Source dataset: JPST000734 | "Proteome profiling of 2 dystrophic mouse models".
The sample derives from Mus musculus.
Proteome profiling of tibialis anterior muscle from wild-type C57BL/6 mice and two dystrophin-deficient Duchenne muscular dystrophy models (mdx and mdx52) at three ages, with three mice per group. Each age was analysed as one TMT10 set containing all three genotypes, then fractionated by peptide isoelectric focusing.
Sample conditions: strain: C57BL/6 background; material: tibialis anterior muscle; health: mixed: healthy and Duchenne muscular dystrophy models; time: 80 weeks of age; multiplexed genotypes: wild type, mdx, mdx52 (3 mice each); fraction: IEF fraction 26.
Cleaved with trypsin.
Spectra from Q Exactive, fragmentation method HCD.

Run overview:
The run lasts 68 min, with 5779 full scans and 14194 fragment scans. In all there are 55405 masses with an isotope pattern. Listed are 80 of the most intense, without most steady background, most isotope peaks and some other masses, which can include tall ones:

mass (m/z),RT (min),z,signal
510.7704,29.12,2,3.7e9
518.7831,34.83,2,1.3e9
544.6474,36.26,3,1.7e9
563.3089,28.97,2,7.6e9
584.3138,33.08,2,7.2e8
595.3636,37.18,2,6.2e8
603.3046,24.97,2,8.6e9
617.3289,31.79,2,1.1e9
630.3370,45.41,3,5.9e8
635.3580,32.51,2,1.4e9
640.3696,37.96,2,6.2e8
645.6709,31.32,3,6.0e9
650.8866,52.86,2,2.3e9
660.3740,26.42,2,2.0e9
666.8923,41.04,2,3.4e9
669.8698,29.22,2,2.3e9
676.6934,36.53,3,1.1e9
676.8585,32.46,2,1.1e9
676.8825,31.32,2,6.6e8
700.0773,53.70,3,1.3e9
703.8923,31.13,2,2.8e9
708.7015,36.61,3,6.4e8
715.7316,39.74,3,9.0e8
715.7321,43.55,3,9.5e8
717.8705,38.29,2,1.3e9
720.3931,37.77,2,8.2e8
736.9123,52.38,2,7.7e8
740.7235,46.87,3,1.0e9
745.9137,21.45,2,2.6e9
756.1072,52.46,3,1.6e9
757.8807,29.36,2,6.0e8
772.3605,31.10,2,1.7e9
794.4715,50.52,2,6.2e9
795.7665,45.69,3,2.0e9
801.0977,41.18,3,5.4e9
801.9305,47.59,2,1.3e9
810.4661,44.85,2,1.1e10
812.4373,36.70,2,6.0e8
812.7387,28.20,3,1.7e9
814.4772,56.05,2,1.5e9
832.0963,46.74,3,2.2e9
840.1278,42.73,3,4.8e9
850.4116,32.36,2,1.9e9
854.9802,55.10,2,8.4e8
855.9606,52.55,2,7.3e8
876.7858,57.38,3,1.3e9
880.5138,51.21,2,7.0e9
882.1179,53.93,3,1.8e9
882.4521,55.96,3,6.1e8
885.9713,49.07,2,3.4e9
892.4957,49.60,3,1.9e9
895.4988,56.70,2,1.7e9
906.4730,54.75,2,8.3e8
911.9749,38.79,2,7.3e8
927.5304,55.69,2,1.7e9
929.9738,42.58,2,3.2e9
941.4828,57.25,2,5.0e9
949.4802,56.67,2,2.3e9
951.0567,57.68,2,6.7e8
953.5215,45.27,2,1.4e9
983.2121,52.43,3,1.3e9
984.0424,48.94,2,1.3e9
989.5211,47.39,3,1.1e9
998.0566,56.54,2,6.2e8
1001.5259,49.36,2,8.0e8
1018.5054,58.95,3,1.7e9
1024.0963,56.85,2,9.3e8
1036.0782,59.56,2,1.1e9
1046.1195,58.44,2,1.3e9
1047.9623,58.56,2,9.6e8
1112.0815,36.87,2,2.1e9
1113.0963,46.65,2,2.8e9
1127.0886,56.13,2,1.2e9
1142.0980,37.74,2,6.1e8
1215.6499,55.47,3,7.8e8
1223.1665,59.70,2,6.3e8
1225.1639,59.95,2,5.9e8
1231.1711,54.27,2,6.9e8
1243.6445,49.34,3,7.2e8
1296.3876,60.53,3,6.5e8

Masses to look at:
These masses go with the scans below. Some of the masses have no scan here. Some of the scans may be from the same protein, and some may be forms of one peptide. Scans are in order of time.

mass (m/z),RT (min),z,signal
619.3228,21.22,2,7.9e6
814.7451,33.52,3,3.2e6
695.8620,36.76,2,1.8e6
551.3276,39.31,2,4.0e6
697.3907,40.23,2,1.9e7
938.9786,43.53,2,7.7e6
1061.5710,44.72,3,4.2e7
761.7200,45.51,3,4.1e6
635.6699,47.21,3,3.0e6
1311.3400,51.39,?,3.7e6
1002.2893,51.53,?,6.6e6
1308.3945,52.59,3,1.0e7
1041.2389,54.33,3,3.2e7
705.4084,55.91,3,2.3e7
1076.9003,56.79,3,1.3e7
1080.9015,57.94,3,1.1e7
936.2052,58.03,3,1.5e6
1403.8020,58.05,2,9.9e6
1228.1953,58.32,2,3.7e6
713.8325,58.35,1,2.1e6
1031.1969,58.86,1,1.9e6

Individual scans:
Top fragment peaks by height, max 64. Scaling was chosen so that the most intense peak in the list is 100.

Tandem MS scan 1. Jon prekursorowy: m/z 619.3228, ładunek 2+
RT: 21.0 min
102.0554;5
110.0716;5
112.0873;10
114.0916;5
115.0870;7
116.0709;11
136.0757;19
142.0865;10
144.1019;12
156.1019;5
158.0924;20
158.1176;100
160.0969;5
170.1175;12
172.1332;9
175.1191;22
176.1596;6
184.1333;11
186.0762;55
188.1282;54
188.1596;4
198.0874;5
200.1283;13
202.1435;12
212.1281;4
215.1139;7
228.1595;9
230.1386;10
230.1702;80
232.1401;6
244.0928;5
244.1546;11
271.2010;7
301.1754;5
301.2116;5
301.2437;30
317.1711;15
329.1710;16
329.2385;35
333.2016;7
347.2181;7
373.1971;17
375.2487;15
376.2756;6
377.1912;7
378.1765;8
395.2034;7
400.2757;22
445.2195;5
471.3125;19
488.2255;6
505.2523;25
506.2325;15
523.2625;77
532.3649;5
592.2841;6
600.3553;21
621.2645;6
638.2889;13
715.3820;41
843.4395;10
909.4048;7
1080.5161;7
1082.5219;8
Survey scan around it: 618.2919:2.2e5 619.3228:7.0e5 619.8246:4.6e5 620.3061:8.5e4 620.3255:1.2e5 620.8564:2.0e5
Best candidate: [+229.1629]-VAAEN[+0.9840]QYGR
ID confidence: 0.99
Alternatives: -
Interpreted peaks: 230.1702 tag ion, 523.2625 y4+, 715.3820 b5+, 329.2385 b1+, 301.2437 a1+, 505.2523 y4-H2O+, 175.1191 y1+, 400.2757 b2+, 600.3553 b4+, 158.0924 y1-NH3+, 471.3125 b3+, 136.0757 imm Y, 506.2325 y4-NH3+, 638.2889 y5+, 112.0873 imm R-NH3, 843.4395 b6+, 378.1765 y3-NH3+, 395.2034 y3+, 215.1139 y2-NH3+, 909.4048 y8+, 377.1912 y3-H2O+, 232.1401 y2+, 621.2645 y5-NH3+, 102.0554 imm E

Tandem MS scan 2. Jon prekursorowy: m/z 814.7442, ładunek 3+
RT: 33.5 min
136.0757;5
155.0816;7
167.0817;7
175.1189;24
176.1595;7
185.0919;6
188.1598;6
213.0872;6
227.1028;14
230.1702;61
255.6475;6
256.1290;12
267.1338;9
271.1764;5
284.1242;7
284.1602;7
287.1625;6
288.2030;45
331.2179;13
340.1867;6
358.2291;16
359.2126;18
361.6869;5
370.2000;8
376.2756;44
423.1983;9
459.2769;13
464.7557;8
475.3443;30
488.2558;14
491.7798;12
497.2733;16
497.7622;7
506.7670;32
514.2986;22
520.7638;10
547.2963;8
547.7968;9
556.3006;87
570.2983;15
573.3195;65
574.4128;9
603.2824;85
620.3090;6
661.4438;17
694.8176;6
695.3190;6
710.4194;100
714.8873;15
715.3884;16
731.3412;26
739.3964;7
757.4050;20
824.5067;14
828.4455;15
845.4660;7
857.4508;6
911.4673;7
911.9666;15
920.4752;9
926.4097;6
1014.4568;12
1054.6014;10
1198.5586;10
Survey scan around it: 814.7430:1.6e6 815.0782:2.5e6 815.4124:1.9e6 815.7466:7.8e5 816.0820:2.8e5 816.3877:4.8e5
Best candidate: [+229.1629]-EEDQPADRW[+31.9898]TEYSVVK[+229.1629]
ID confidence: 0.85
Alternatives: anything else, probability 0.15
Interpreted peaks: 603.2824 b3+, 230.1702 tag ion, 376.2756 y1+, 475.3443 y2+, 731.3412 b4+, 359.2126 b1+, 661.4438 y4+, 715.3884 y9++ M+1, 911.9666 y13-NH3++, 714.8873 y9++, 824.5067 y5+, 488.2558 b2+, 331.2179 a1+, 1014.4568 b7+, 1054.6014 y7+, 574.4128 y3+, 920.4752 y13++, 284.1242 internal PAD, 911.4673 y13-H2O++, 695.3190 b9++ M+1, 694.8176 b9++, 136.0757 imm Y

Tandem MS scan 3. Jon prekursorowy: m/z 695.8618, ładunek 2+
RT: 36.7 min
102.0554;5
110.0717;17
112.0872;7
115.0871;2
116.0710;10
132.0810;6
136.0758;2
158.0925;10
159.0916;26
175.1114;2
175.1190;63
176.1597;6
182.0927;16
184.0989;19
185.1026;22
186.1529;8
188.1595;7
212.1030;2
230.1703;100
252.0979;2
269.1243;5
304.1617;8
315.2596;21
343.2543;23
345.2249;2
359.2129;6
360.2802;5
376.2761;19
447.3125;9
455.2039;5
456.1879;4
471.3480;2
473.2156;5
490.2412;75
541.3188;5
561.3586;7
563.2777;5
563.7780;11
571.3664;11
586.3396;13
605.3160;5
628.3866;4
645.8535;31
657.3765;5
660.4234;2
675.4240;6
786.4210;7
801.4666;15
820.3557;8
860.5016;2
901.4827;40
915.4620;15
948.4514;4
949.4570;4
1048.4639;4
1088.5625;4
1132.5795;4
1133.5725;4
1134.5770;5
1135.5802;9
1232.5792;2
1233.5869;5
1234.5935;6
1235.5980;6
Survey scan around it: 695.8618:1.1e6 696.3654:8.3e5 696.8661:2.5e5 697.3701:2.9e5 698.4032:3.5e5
Best candidate: [+229.1629]-LK[+100.0160]GSADWER
ID confidence: 0.90
Alternatives: -
Interpreted peaks: 230.1703 tag ion, 490.2412 y3+, 175.1190 y1+, 901.4827 b6+, 159.0916 imm W, 343.2543 b1+, 315.2596 a1+, 571.3664 b2+, 158.0925 y1-NH3+, 820.3557 y7+, 304.1617 y2+, 112.0872 imm R-NH3, 473.2156 y3-NH3+, 102.0554 imm E, 628.3866 b3+, 1048.4639 y8+

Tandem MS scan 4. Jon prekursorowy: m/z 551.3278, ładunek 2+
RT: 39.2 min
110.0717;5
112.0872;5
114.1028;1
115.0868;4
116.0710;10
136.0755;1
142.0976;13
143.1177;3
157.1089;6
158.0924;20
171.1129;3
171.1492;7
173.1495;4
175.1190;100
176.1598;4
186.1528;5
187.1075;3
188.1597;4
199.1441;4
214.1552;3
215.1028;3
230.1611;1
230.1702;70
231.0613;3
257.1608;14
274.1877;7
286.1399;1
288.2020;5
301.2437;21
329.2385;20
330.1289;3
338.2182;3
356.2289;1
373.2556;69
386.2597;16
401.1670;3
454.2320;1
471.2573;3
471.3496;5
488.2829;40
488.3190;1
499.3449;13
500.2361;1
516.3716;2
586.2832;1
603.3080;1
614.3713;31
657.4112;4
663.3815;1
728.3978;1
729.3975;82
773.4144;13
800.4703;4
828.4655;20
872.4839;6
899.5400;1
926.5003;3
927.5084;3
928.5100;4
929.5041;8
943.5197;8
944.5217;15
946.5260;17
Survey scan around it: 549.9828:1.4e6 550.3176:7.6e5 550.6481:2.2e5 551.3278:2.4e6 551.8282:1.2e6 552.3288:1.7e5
Best candidate: [+229.1629]-VGIDN[+0.9840]VVR
ID confidence: 0.99
Alternatives: -
Interpreted peaks: 175.1190 y1+, 729.3975 b5+, 230.1702 tag ion, 373.2556 y3+, 488.2829 y4+, 614.3713 b4+, 301.2437 a1+, 158.0924 y1-NH3+, 329.2385 b1+, 828.4655 b6+, 386.2597 b2+, 257.1608 y2-NH3+, 499.3449 b3+, 773.4144 y7+, 171.1492 internal VV-CO, 274.1877 y2+, 157.1089 y1-H2O+, 471.3496 a3+, 112.0872 imm R-NH3, 199.1441 internal VV, 800.4703 a6+, 231.0613 internal DN[+0.9840], 143.1177 internal GI-CO, 471.2573 y4-NH3+, 215.1028 internal N[+0.9840]V, 401.1670 internal GIDN[+0.9840], 171.1129 internal GI, 330.1289 internal DN[+0.9840]V, 187.1075 internal N[+0.9840]V-CO, 603.3080 y5+, 586.2832 y5-NH3+, 286.1399 internal GID, 356.2289 y3-NH3+

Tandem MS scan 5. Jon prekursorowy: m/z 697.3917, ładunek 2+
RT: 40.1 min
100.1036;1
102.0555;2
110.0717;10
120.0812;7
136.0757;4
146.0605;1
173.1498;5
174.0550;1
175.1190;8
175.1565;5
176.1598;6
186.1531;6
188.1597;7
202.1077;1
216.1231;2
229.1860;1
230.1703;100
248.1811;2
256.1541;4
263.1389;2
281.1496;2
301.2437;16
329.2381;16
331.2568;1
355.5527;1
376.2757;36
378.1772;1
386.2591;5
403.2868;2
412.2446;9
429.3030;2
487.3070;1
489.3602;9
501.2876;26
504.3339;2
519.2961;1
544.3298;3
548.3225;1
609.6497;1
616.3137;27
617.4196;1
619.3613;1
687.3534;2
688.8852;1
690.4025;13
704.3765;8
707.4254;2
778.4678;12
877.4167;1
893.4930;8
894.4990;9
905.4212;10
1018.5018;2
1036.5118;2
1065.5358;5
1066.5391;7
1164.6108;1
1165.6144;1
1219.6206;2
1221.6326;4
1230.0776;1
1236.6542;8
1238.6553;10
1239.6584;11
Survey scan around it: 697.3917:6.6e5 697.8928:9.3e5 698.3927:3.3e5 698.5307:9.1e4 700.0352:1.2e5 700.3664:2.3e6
Best candidate: [+229.1629]-VGDDAW[+31.9898]IK[+229.1629]
ID confidence: 0.90
Alternatives: -
Interpreted peaks: 230.1703 tag ion, 376.2757 y1+, 616.3137 b4+, 501.2876 b3+, 301.2437 a1+, 329.2381 b1+, 690.4025 y3-NH3+, 778.4678 y4+, 905.4212 b6+, 489.3602 y2+, 893.4930 y5+, 386.2591 b2+, 1065.5358 y7+, 687.3534 b5+, 1018.5018 b7+, 707.4254 y3+

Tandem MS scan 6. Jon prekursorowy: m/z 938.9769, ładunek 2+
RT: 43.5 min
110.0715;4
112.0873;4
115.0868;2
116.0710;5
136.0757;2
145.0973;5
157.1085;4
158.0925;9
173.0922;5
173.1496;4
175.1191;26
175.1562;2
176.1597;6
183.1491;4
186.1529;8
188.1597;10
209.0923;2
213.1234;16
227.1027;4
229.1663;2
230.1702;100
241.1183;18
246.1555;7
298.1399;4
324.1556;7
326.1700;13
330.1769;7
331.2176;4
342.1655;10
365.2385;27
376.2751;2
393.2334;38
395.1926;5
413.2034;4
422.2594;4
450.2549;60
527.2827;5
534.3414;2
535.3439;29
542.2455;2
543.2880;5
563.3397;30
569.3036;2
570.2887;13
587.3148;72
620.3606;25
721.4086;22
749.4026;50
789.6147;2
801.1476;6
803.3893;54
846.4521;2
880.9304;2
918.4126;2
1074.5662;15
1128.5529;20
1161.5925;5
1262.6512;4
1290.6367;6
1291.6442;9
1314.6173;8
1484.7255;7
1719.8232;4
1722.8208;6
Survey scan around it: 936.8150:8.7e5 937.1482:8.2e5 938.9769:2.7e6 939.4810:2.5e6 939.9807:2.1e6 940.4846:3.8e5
Best candidate: [+229.1629]-YGIGEPLDSEPE[+14.0157]TAR
ID confidence: 0.85
Alternatives: anything else, probability 0.15
Interpreted peaks: 230.1702 tag ion, 587.3148 y5+, 450.2549 b2+, 803.3893 y7+, 749.4026 b5+, 393.2334 b1+, 563.3397 b3+, 535.3439 a3+, 365.2385 a1+, 175.1191 y1+, 620.3606 b4+, 721.4086 a5+, 1128.5529 y10+, 241.1183 internal PE[+14.0157], 213.1234 internal PE[+14.0157]-CO, 1074.5662 b8+, 570.2887 y5-NH3+, 326.1700 internal PLD, 342.1655 internal PE[+14.0157]T, 158.0925 y1-NH3+, 1291.6442 b10+ M+1, 1314.6173 y12+, 246.1555 y2+, 330.1769 y3-NH3+, 324.1556 internal PE[+14.0157]T-H2O, 1484.7255 y14+, 1290.6367 b10+, 145.0973 internal TA-CO, 173.0922 internal TA, 1161.5925 b9+, 227.1027 internal EP, 112.0873 imm R-NH3, 422.2594 a2+, 413.2034 internal PLDS, 1262.6512 a10+, 157.1085 y1-H2O+, 918.4126 y8+, 846.4521 b6+, 569.3036 y5-H2O+, 136.0757 imm Y, 542.2455 internal PLDSE, 209.0923 internal EP-H2O

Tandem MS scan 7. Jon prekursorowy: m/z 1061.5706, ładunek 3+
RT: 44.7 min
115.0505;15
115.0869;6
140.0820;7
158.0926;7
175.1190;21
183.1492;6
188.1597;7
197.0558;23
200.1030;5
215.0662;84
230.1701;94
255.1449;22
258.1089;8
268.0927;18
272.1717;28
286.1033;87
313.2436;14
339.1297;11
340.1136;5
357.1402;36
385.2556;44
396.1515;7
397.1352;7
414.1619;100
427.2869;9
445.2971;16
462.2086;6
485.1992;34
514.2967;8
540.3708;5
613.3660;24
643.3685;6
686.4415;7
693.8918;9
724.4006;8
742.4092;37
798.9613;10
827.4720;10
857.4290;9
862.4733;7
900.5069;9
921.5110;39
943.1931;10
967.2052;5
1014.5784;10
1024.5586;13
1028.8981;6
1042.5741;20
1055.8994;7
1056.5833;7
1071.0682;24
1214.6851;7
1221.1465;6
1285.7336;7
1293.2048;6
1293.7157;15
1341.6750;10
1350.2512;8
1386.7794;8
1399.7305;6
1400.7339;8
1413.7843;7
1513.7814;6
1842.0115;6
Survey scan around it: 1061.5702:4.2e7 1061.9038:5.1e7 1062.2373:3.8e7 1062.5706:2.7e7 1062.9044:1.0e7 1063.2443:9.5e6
Best candidate: [+229.1629]-NAAGAISK[+100.0160]PSDSTGPITAK[+229.1629]DEVELPR
ID confidence: 0.85
Alternatives: anything else, probability 0.15
Interpreted peaks: 230.1701 tag ion, 385.2556 y3+, 921.5110 y15++, 742.4092 y6+, 272.1717 y2+, 1071.0682 y18++, 613.3660 y5+, 255.1449 y2-NH3+, 175.1190 y1+, 1042.5741 b8+, 1024.5586 b8-H2O+, 798.9613 y12++, 827.4720 y13++, 1014.5784 a8+, 1341.6750 b11+, 857.4290 y7+, 693.8918 y10++, 1386.7794 y10+, 724.4006 y6-H2O+, 514.2967 y4+, 1055.8994 prec-NH3+++, 1214.6851 y8+, 1285.7336 y9+, 158.0926 y1-NH3+, 1399.7305 b23++, 643.3685 y9++, 1842.0115 y15+, 1221.1465 b20++, 200.1030 internal AAG

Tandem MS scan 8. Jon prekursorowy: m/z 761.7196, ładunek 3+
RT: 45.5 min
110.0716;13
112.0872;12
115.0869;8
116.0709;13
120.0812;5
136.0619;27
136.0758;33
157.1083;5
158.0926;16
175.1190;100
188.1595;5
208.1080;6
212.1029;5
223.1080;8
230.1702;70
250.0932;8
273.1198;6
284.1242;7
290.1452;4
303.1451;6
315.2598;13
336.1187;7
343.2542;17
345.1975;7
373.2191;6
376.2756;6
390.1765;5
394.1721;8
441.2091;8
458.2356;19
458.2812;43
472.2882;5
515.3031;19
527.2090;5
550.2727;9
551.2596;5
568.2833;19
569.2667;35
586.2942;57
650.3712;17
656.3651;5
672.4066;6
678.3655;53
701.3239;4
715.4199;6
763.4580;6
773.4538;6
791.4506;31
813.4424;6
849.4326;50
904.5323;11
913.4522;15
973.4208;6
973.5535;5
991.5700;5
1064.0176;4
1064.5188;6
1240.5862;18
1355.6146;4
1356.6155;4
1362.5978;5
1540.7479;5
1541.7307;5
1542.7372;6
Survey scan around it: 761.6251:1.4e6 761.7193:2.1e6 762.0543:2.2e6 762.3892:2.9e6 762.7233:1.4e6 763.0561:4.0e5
Best candidate: [+229.1629]-IDGYIISYREE[+14.0157]DQPADR
ID confidence: 0.45
Alternatives: [+229.1629]-IDGYIISYRE[+14.0157]EDQPADR, probability 0.45
The doubt is over which residue is modified.
Interpreted peaks (first sequence): 175.1190 y1+, 230.1702 tag ion, 586.2942 y5+, 678.3655 b4+, 849.4326 b12++, 458.2812 b2+, 569.2667 y5-NH3+, 136.0758 imm Y, 791.4506 b5+, 568.2833 y5-H2O+, 458.2356 y4+, 515.3031 b3+, 650.3712 a4+, 343.2542 b1+, 158.0926 y1-NH3+, 315.2598 a1+, 112.0872 imm R-NH3, 904.5323 b6+, 441.2091 y4-NH3+, 284.1242 internal PAD, 336.1187 internal DGY, 273.1198 y2-NH3+, 763.4580 a5+, 973.4208 y8+, 157.1083 y1-H2O+, 991.5700 b7+, 973.5535 b7-H2O+, 1362.5978 y11-NH3+, 290.1452 y2+, 701.3239 y6+

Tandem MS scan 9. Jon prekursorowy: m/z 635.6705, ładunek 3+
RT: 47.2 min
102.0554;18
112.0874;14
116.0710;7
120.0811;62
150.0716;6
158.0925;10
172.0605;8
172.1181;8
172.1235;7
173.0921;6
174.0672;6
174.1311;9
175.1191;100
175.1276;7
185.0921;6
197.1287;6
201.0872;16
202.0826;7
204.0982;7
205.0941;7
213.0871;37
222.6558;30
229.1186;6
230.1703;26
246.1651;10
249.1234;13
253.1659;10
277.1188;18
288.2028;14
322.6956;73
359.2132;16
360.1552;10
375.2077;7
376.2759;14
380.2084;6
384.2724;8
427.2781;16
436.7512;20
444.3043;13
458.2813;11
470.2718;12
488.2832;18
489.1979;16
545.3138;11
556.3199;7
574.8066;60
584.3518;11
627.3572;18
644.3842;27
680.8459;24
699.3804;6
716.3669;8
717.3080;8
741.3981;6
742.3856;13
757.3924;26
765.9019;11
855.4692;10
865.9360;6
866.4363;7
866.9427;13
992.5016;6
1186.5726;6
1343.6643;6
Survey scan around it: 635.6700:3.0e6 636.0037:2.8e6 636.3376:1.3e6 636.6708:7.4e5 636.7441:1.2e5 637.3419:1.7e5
Best candidate: unknown

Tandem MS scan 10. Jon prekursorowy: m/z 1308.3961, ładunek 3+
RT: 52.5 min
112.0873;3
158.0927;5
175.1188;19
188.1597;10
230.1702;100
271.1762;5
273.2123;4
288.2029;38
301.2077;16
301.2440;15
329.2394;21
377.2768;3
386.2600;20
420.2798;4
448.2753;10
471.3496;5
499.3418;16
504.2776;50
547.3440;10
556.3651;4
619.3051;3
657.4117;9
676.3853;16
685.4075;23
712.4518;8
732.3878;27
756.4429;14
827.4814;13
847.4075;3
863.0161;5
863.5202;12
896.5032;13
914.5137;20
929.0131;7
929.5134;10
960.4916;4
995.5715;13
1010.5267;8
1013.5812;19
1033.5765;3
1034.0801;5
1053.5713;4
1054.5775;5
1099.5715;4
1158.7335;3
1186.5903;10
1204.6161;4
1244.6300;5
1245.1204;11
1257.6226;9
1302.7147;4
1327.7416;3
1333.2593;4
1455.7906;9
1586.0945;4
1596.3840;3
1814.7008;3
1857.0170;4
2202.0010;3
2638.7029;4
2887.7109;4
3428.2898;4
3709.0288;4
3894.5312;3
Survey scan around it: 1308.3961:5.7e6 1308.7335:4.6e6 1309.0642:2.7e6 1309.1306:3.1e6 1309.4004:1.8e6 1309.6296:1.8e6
Best candidate: [+229.1629]-VGLGEAASVPGTVK[+229.1629]PEDK[+229.1629]LEAPELDLDSELR as its M+1 isotope
ID confidence: 0.99
Alternatives: -
Interpreted peaks: 230.1702 tag ion, 504.2776 y4+, 288.2029 y2+, 732.3878 y6+, 685.4075 b5+, 329.2394 b1+, 386.2600 b2+, 914.5137 b8+, 1013.5812 b9+, 175.1188 y1+, 499.3418 b3+, 301.2440 a1+, 756.4429 b6+, 827.4814 b7+, 896.5032 b8-H2O+, 995.5715 b9-H2O+, 863.5202 b14++ M+1, 1186.5903 y10+, 929.5134 y14++ M+1, 1257.6226 y11+, 657.4117 a5+, 712.4518 internal PGTVK[+229.1629], 929.0131 y14++, 158.0927 y1-NH3+, 471.3496 a3+, 1034.0801 b17++ M+1, 863.0161 b14++, 271.1762 y2-NH3+, 556.3651 b4+, 1099.5715 y17++, 960.4916 y8+, 1333.2593 b20++, 1857.0170 y14+, 1327.7416 y19++, 112.0873 imm R-NH3, 619.3051 y5+, 847.4075 y7+, 1033.5765 b17++

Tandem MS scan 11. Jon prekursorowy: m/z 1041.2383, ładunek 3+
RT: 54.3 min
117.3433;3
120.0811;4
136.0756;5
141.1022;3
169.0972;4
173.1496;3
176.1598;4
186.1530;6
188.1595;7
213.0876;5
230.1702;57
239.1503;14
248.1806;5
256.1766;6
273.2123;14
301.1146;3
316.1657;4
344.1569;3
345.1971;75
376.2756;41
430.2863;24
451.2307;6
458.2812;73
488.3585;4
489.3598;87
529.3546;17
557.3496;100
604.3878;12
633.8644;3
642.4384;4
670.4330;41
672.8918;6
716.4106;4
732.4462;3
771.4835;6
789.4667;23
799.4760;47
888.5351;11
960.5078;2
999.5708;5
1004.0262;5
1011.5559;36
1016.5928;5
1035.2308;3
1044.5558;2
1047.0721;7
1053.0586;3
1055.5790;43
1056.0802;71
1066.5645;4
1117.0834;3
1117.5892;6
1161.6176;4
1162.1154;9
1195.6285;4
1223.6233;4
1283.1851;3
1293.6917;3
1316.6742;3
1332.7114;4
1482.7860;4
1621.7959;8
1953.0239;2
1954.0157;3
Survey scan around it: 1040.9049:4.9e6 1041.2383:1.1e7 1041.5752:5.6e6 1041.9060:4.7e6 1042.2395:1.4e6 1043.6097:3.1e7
Best candidate: [+229.1629]-DLVIEPDVRPAFSSYSVQVGQDLK[+229.1629] as its M+1 isotope
ID confidence: 0.90
Alternatives: -
Interpreted peaks: 557.3496 b3+, 489.3598 y2+, 345.1971 b1+, 458.2812 b2+, 1056.0802 y17++ M+1, 230.1702 tag ion, 799.4760 b5+, 1055.5790 y17++, 670.4330 b4+, 376.2756 y1+, 1011.5559 b7+, 430.2863 a2+, 789.4667 y5+, 529.3546 a3+, 604.3878 y3+, 888.5351 y6+, 1162.1154 y19++ M+1, 1047.0721 y17-NH3++, 771.4835 a5+, 1117.5892 b18++ M+1, 256.1766 internal VR, 1016.5928 y7+, 999.5708 y7-NH3+, 136.0756 imm Y, 213.0876 internal PD, 169.0972 internal PA, 642.4384 a4+, 1161.6176 y19++, 120.0811 imm F, 316.1657 internal PAF, 1117.0834 b18++, 1035.2308 prec-NH3+++, 301.1146 internal GQD, 1053.0586 b17++, 1316.6742 b22++, 141.1022 internal PA-CO, 633.8644 b9++, 732.4462 y4+

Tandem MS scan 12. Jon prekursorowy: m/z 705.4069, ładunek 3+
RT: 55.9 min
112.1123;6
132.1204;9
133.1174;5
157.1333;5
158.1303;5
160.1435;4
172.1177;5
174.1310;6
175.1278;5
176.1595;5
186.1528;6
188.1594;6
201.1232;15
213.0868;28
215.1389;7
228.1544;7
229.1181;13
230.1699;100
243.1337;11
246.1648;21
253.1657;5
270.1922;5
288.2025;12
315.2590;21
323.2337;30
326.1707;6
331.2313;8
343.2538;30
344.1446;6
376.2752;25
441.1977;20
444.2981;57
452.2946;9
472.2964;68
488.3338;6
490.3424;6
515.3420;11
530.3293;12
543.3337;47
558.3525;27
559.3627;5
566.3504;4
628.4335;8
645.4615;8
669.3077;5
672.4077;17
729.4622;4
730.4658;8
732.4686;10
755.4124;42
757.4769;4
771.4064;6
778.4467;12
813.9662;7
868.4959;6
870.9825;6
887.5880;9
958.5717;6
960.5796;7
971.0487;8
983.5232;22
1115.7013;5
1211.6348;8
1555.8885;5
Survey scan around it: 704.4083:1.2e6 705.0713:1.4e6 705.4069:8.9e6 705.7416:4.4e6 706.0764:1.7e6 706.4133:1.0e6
Best candidate: [+229.1629]-LEAP[+15.9949]DIDLDLELRK[+229.1629]
ID confidence: 0.40
Alternatives: anything else, probability 0.60
Interpreted peaks: 230.1699 tag ion, 472.2964 b2+, 444.2981 y5++, 543.3337 b3+, 343.2538 b1+, 323.2337 y3++, 558.3525 y7++, 376.2752 y1+, 315.2590 a1+, 672.4077 y9++, 201.1232 internal DI-CO, 229.1181 internal DI, 515.3420 a3+, 243.1337 internal LE, 887.5880 y5+, 628.4335 y3-NH3+, 645.4615 y3+, 215.1389 internal LE-CO, 771.4064 b5+, 344.1446 internal DID, 270.1922 internal LR, 1115.7013 y7+, 757.4769 y4-NH3+

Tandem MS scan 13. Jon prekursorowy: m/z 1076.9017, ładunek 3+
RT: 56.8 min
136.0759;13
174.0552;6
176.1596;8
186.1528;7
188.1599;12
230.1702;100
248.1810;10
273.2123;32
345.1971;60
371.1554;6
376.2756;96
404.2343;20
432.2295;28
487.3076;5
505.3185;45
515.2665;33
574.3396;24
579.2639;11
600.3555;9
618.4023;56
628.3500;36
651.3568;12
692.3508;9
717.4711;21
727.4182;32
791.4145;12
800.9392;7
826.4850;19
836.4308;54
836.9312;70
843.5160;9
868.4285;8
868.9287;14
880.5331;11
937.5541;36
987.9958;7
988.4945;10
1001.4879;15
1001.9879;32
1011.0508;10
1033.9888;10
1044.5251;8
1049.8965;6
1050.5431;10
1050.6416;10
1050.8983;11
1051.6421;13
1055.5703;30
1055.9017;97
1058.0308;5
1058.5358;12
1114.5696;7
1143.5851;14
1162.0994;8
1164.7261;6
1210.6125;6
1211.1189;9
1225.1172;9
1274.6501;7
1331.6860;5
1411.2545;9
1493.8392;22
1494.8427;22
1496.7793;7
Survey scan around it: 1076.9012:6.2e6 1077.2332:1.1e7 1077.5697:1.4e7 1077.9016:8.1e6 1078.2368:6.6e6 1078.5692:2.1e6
Best candidate: [+229.1629]-DSM[+15.9949]IVVW[+3.9949]ERPASDGGSEILGYVLEK[+229.1629]
ID confidence: 0.80
Alternatives: anything else, probability 0.20
Interpreted peaks: 230.1702 tag ion, 1055.9017 prec-CH4SO+++ M+1, 376.2756 y1+, 345.1971 b1+, 618.4023 y3+, 505.3185 y2+, 937.5541 y6+, 628.3500 b4-CH4SO+, 515.2665 b3-CH4SO+, 727.4182 b5-CH4SO+, 1055.5703 prec-CH4SO+++, 432.2295 b2+, 1494.8427 y12+ M+1, 1493.8392 y12+, 717.4711 y4+, 404.2343 a2+, 826.4850 b6-CH4SO+, 868.9287 b13++ M+1, 136.0759 imm Y, 791.4145 b5+, 880.5331 y5+, 579.2639 b3+, 1050.6416 y7+, 1211.1189 y20-NH3++, 692.3508 b4+, 868.4285 b13++, 371.1554 internal PASD, 487.3076 y2-H2O+

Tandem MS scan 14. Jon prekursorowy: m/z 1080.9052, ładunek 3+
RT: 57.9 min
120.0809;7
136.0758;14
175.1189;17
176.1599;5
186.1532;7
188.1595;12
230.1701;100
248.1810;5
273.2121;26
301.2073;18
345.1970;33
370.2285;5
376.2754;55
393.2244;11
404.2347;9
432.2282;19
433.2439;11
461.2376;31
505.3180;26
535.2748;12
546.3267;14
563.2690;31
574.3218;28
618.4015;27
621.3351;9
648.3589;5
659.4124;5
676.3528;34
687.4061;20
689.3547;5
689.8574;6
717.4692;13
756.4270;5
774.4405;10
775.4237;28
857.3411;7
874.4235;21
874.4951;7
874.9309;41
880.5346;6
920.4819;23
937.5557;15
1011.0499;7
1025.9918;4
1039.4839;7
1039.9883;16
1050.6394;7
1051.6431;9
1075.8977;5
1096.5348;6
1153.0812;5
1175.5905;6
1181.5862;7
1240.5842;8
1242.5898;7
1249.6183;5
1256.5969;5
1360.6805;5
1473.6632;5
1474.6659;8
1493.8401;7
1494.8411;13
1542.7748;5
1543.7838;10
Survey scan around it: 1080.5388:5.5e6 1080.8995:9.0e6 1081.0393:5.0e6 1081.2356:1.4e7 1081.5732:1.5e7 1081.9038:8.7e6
Best candidate: [+229.1629]-DSMIVVW[+31.9898]ERPASDGGSEILGYVLEK[+229.1629]
ID confidence: 0.85
Alternatives: anything else, probability 0.15
Interpreted peaks: 230.1701 tag ion, 376.2754 y1+, 874.9309 b13++ M+1, 676.3528 b4+, 345.1970 b1+, 563.2690 b3+, 775.4237 b5+, 618.4015 y3+, 505.3180 y2+, 874.4235 b13++, 432.2282 b2+, 1039.9883 b17++ M+1, 937.5557 y6+, 136.0758 imm Y, 717.4692 y4+, 535.2748 a3+, 433.2439 internal LGYV, 1051.6431 y7+ M+1, 404.2347 a2+, 1050.6394 y7+, 874.4951 b6+, 1493.8401 y12+, 1039.4839 b17++, 1175.5905 y19-NH3++, 689.8574 b9++ M+1, 880.5346 y5+, 648.3589 a4+, 689.3547 b9++, 1360.6805 b9-NH3+

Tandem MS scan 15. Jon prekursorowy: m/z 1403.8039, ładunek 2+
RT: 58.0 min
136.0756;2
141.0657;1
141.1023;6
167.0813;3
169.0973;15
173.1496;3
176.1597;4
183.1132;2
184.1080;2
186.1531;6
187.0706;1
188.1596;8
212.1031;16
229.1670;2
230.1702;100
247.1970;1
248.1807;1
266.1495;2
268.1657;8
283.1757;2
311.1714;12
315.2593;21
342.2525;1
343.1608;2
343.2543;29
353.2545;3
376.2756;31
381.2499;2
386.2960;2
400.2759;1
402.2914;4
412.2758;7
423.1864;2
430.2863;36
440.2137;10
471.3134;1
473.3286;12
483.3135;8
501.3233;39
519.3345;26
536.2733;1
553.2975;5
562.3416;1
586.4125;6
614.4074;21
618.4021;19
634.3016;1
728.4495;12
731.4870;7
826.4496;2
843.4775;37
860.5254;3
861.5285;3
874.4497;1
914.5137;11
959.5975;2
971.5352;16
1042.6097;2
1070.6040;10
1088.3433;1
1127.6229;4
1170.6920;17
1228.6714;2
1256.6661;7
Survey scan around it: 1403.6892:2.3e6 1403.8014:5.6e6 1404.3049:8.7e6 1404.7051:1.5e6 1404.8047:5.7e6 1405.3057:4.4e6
Best candidate: [+229.1629]-ISAINDAGVGEPAVIPNVEIVE[+14.0157]K[+229.1629]
ID confidence: 0.90
Alternatives: -
Interpreted peaks: 230.1702 tag ion, 501.3233 b3+, 843.4775 b6+, 430.2863 b2+, 376.2756 y1+, 343.2543 b1+, 519.3345 y2+, 315.2593 a1+, 614.4074 b4+, 618.4021 y3+, 1170.6920 y8+, 971.5352 b8+, 212.1031 internal PN, 169.0973 internal PA, 473.3286 a3+, 311.1714 internal PNV, 728.4495 b5+, 914.5137 b7+, 1070.6040 b9+, 440.2137 internal PNVE, 268.1657 internal PAV, 483.3135 b3-H2O+, 412.2758 b2-H2O+, 731.4870 y4+, 1256.6661 b11+, 141.1023 internal PA-CO, 586.4125 a4+, 553.2975 internal PNVEI, 1127.6229 b10+, 402.2914 a2+, 861.5285 y5+ M+1, 860.5254 y5+, 1042.6097 a9+, 343.1608 internal IND, 1228.6714 a11+, 959.5975 y6+, 381.2499 internal PAVI, 184.1080 internal PN-CO, 826.4496 b6-NH3+, 187.0706 internal DA

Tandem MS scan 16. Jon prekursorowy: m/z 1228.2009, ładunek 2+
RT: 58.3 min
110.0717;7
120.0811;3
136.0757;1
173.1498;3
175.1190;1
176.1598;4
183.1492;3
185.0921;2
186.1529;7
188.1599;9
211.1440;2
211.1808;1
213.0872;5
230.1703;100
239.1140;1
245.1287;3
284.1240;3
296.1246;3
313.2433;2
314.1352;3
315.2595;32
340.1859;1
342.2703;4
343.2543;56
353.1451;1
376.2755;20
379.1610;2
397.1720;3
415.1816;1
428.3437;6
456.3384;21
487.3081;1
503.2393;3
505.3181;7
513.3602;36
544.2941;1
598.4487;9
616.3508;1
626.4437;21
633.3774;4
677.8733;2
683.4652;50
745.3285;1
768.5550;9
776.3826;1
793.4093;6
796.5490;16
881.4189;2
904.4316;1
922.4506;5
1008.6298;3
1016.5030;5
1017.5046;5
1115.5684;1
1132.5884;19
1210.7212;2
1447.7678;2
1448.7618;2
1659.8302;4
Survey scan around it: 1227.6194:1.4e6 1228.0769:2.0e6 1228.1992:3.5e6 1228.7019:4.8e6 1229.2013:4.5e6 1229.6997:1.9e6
Best candidate: [+229.1629]-IIGLGLPDTTIPIEC[+57.0215]QEK[+229.1629]
ID confidence: 0.99
Alternatives: -
Interpreted peaks: 230.1703 tag ion, 343.2543 b1+, 683.4652 b5+, 513.3602 b3+, 315.2595 a1+, 626.4437 b4+, 456.3384 b2+, 376.2755 y1+, 1132.5884 y7+, 796.5490 b6+, 598.4487 a4+, 768.5550 a6+, 505.3181 y2+, 793.4093 y4+, 428.3437 a2+, 922.4506 y5+, 213.0872 internal PD, 633.3774 y3+, 183.1492 internal LP-CO, 1008.6298 b8+, 314.1352 internal PDT, 296.1246 internal PDT-H2O, 1210.7212 b10+, 211.1440 internal LP, 185.0921 internal PD-CO, 1448.7618 y10+ M+1, 1447.7678 y10+, 616.3508 y3-NH3+, 340.1859 internal PIE, 904.4316 y5-H2O+, 776.3826 y4-NH3+, 487.3081 y2-H2O+, 415.1816 internal PDTT, 1115.5684 y7-NH3+

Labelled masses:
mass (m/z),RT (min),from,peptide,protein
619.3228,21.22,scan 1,[+229.1629]-VAAEN[+0.9840]QYGR,Ttn
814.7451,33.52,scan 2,[+229.1629]-EEDQPADRW[+31.9898]TEYSVVK[+229.1629],Ttn
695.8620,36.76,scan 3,[+229.1629]-LK[+100.0160]GSADWER,Ttn
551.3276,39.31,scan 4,[+229.1629]-VGIDN[+0.9840]VVR,Ttn
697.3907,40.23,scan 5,[+229.1629]-VGDDAW[+31.9898]IK[+229.1629],Ttn
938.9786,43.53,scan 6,[+229.1629]-YGIGEPLDSEPE[+14.0157]TAR,Ttn
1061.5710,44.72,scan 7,[+229.1629]-NAAGAISK[+100.0160]PSDSTGPITAK[+229.1629]DEVELPR,Ttn
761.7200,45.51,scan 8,[+229.1629]-IDGYIISYREE[+14.0157]DQPADR (site uncertain),Ttn
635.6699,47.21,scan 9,not assigned,-
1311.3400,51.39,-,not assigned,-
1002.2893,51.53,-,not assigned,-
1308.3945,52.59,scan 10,[+229.1629]-VGLGEAASVPGTVK[+229.1629]PEDK[+229.1629]LEAPELDLDSELR as its M+1 isotope,Ttn
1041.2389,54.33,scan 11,[+229.1629]-DLVIEPDVRPAFSSYSVQVGQDLK[+229.1629] as its M+1 isotope,Ttn
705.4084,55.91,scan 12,[+229.1629]-LEAP[+15.9949]DIDLDLELRK[+229.1629] (only a guess),"Ttn, if the peptide is right"
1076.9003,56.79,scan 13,[+229.1629]-DSM[+15.9949]IVVW[+3.9949]ERPASDGGSEILGYVLEK[+229.1629] (uncertain),"Ttn, if the peptide is right"
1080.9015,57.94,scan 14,[+229.1629]-DSMIVVW[+31.9898]ERPASDGGSEILGYVLEK[+229.1629],Ttn
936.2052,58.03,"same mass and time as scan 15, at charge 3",[+229.1629]-ISAINDAGVGEPAVIPNVEIVE[+14.0157]K[+229.1629],Ttn
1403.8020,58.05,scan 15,[+229.1629]-ISAINDAGVGEPAVIPNVEIVE[+14.0157]K[+229.1629],Ttn
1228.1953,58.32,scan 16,[+229.1629]-IIGLGLPDTTIPIEC[+57.0215]QEK[+229.1629],Ttn
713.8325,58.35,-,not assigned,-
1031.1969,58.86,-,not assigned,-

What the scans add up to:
- Scans 1, 2, 3, 4, 5, 6, 7, 8, 10, 11, 14, 15 and 16: 13 peptides of Titin (Ttn, A2ASS6). These scans cover residues 18086-18100, 19172-19180, 19276-19293, 19930-19938, 20432-20439, 20619-20643, 22503-22510, 22537-22559, 24540-24564, 25014-25037, 25388-25413 and 25790-25820 of its 35213 residues. Scans 12 and 13 may belong here too.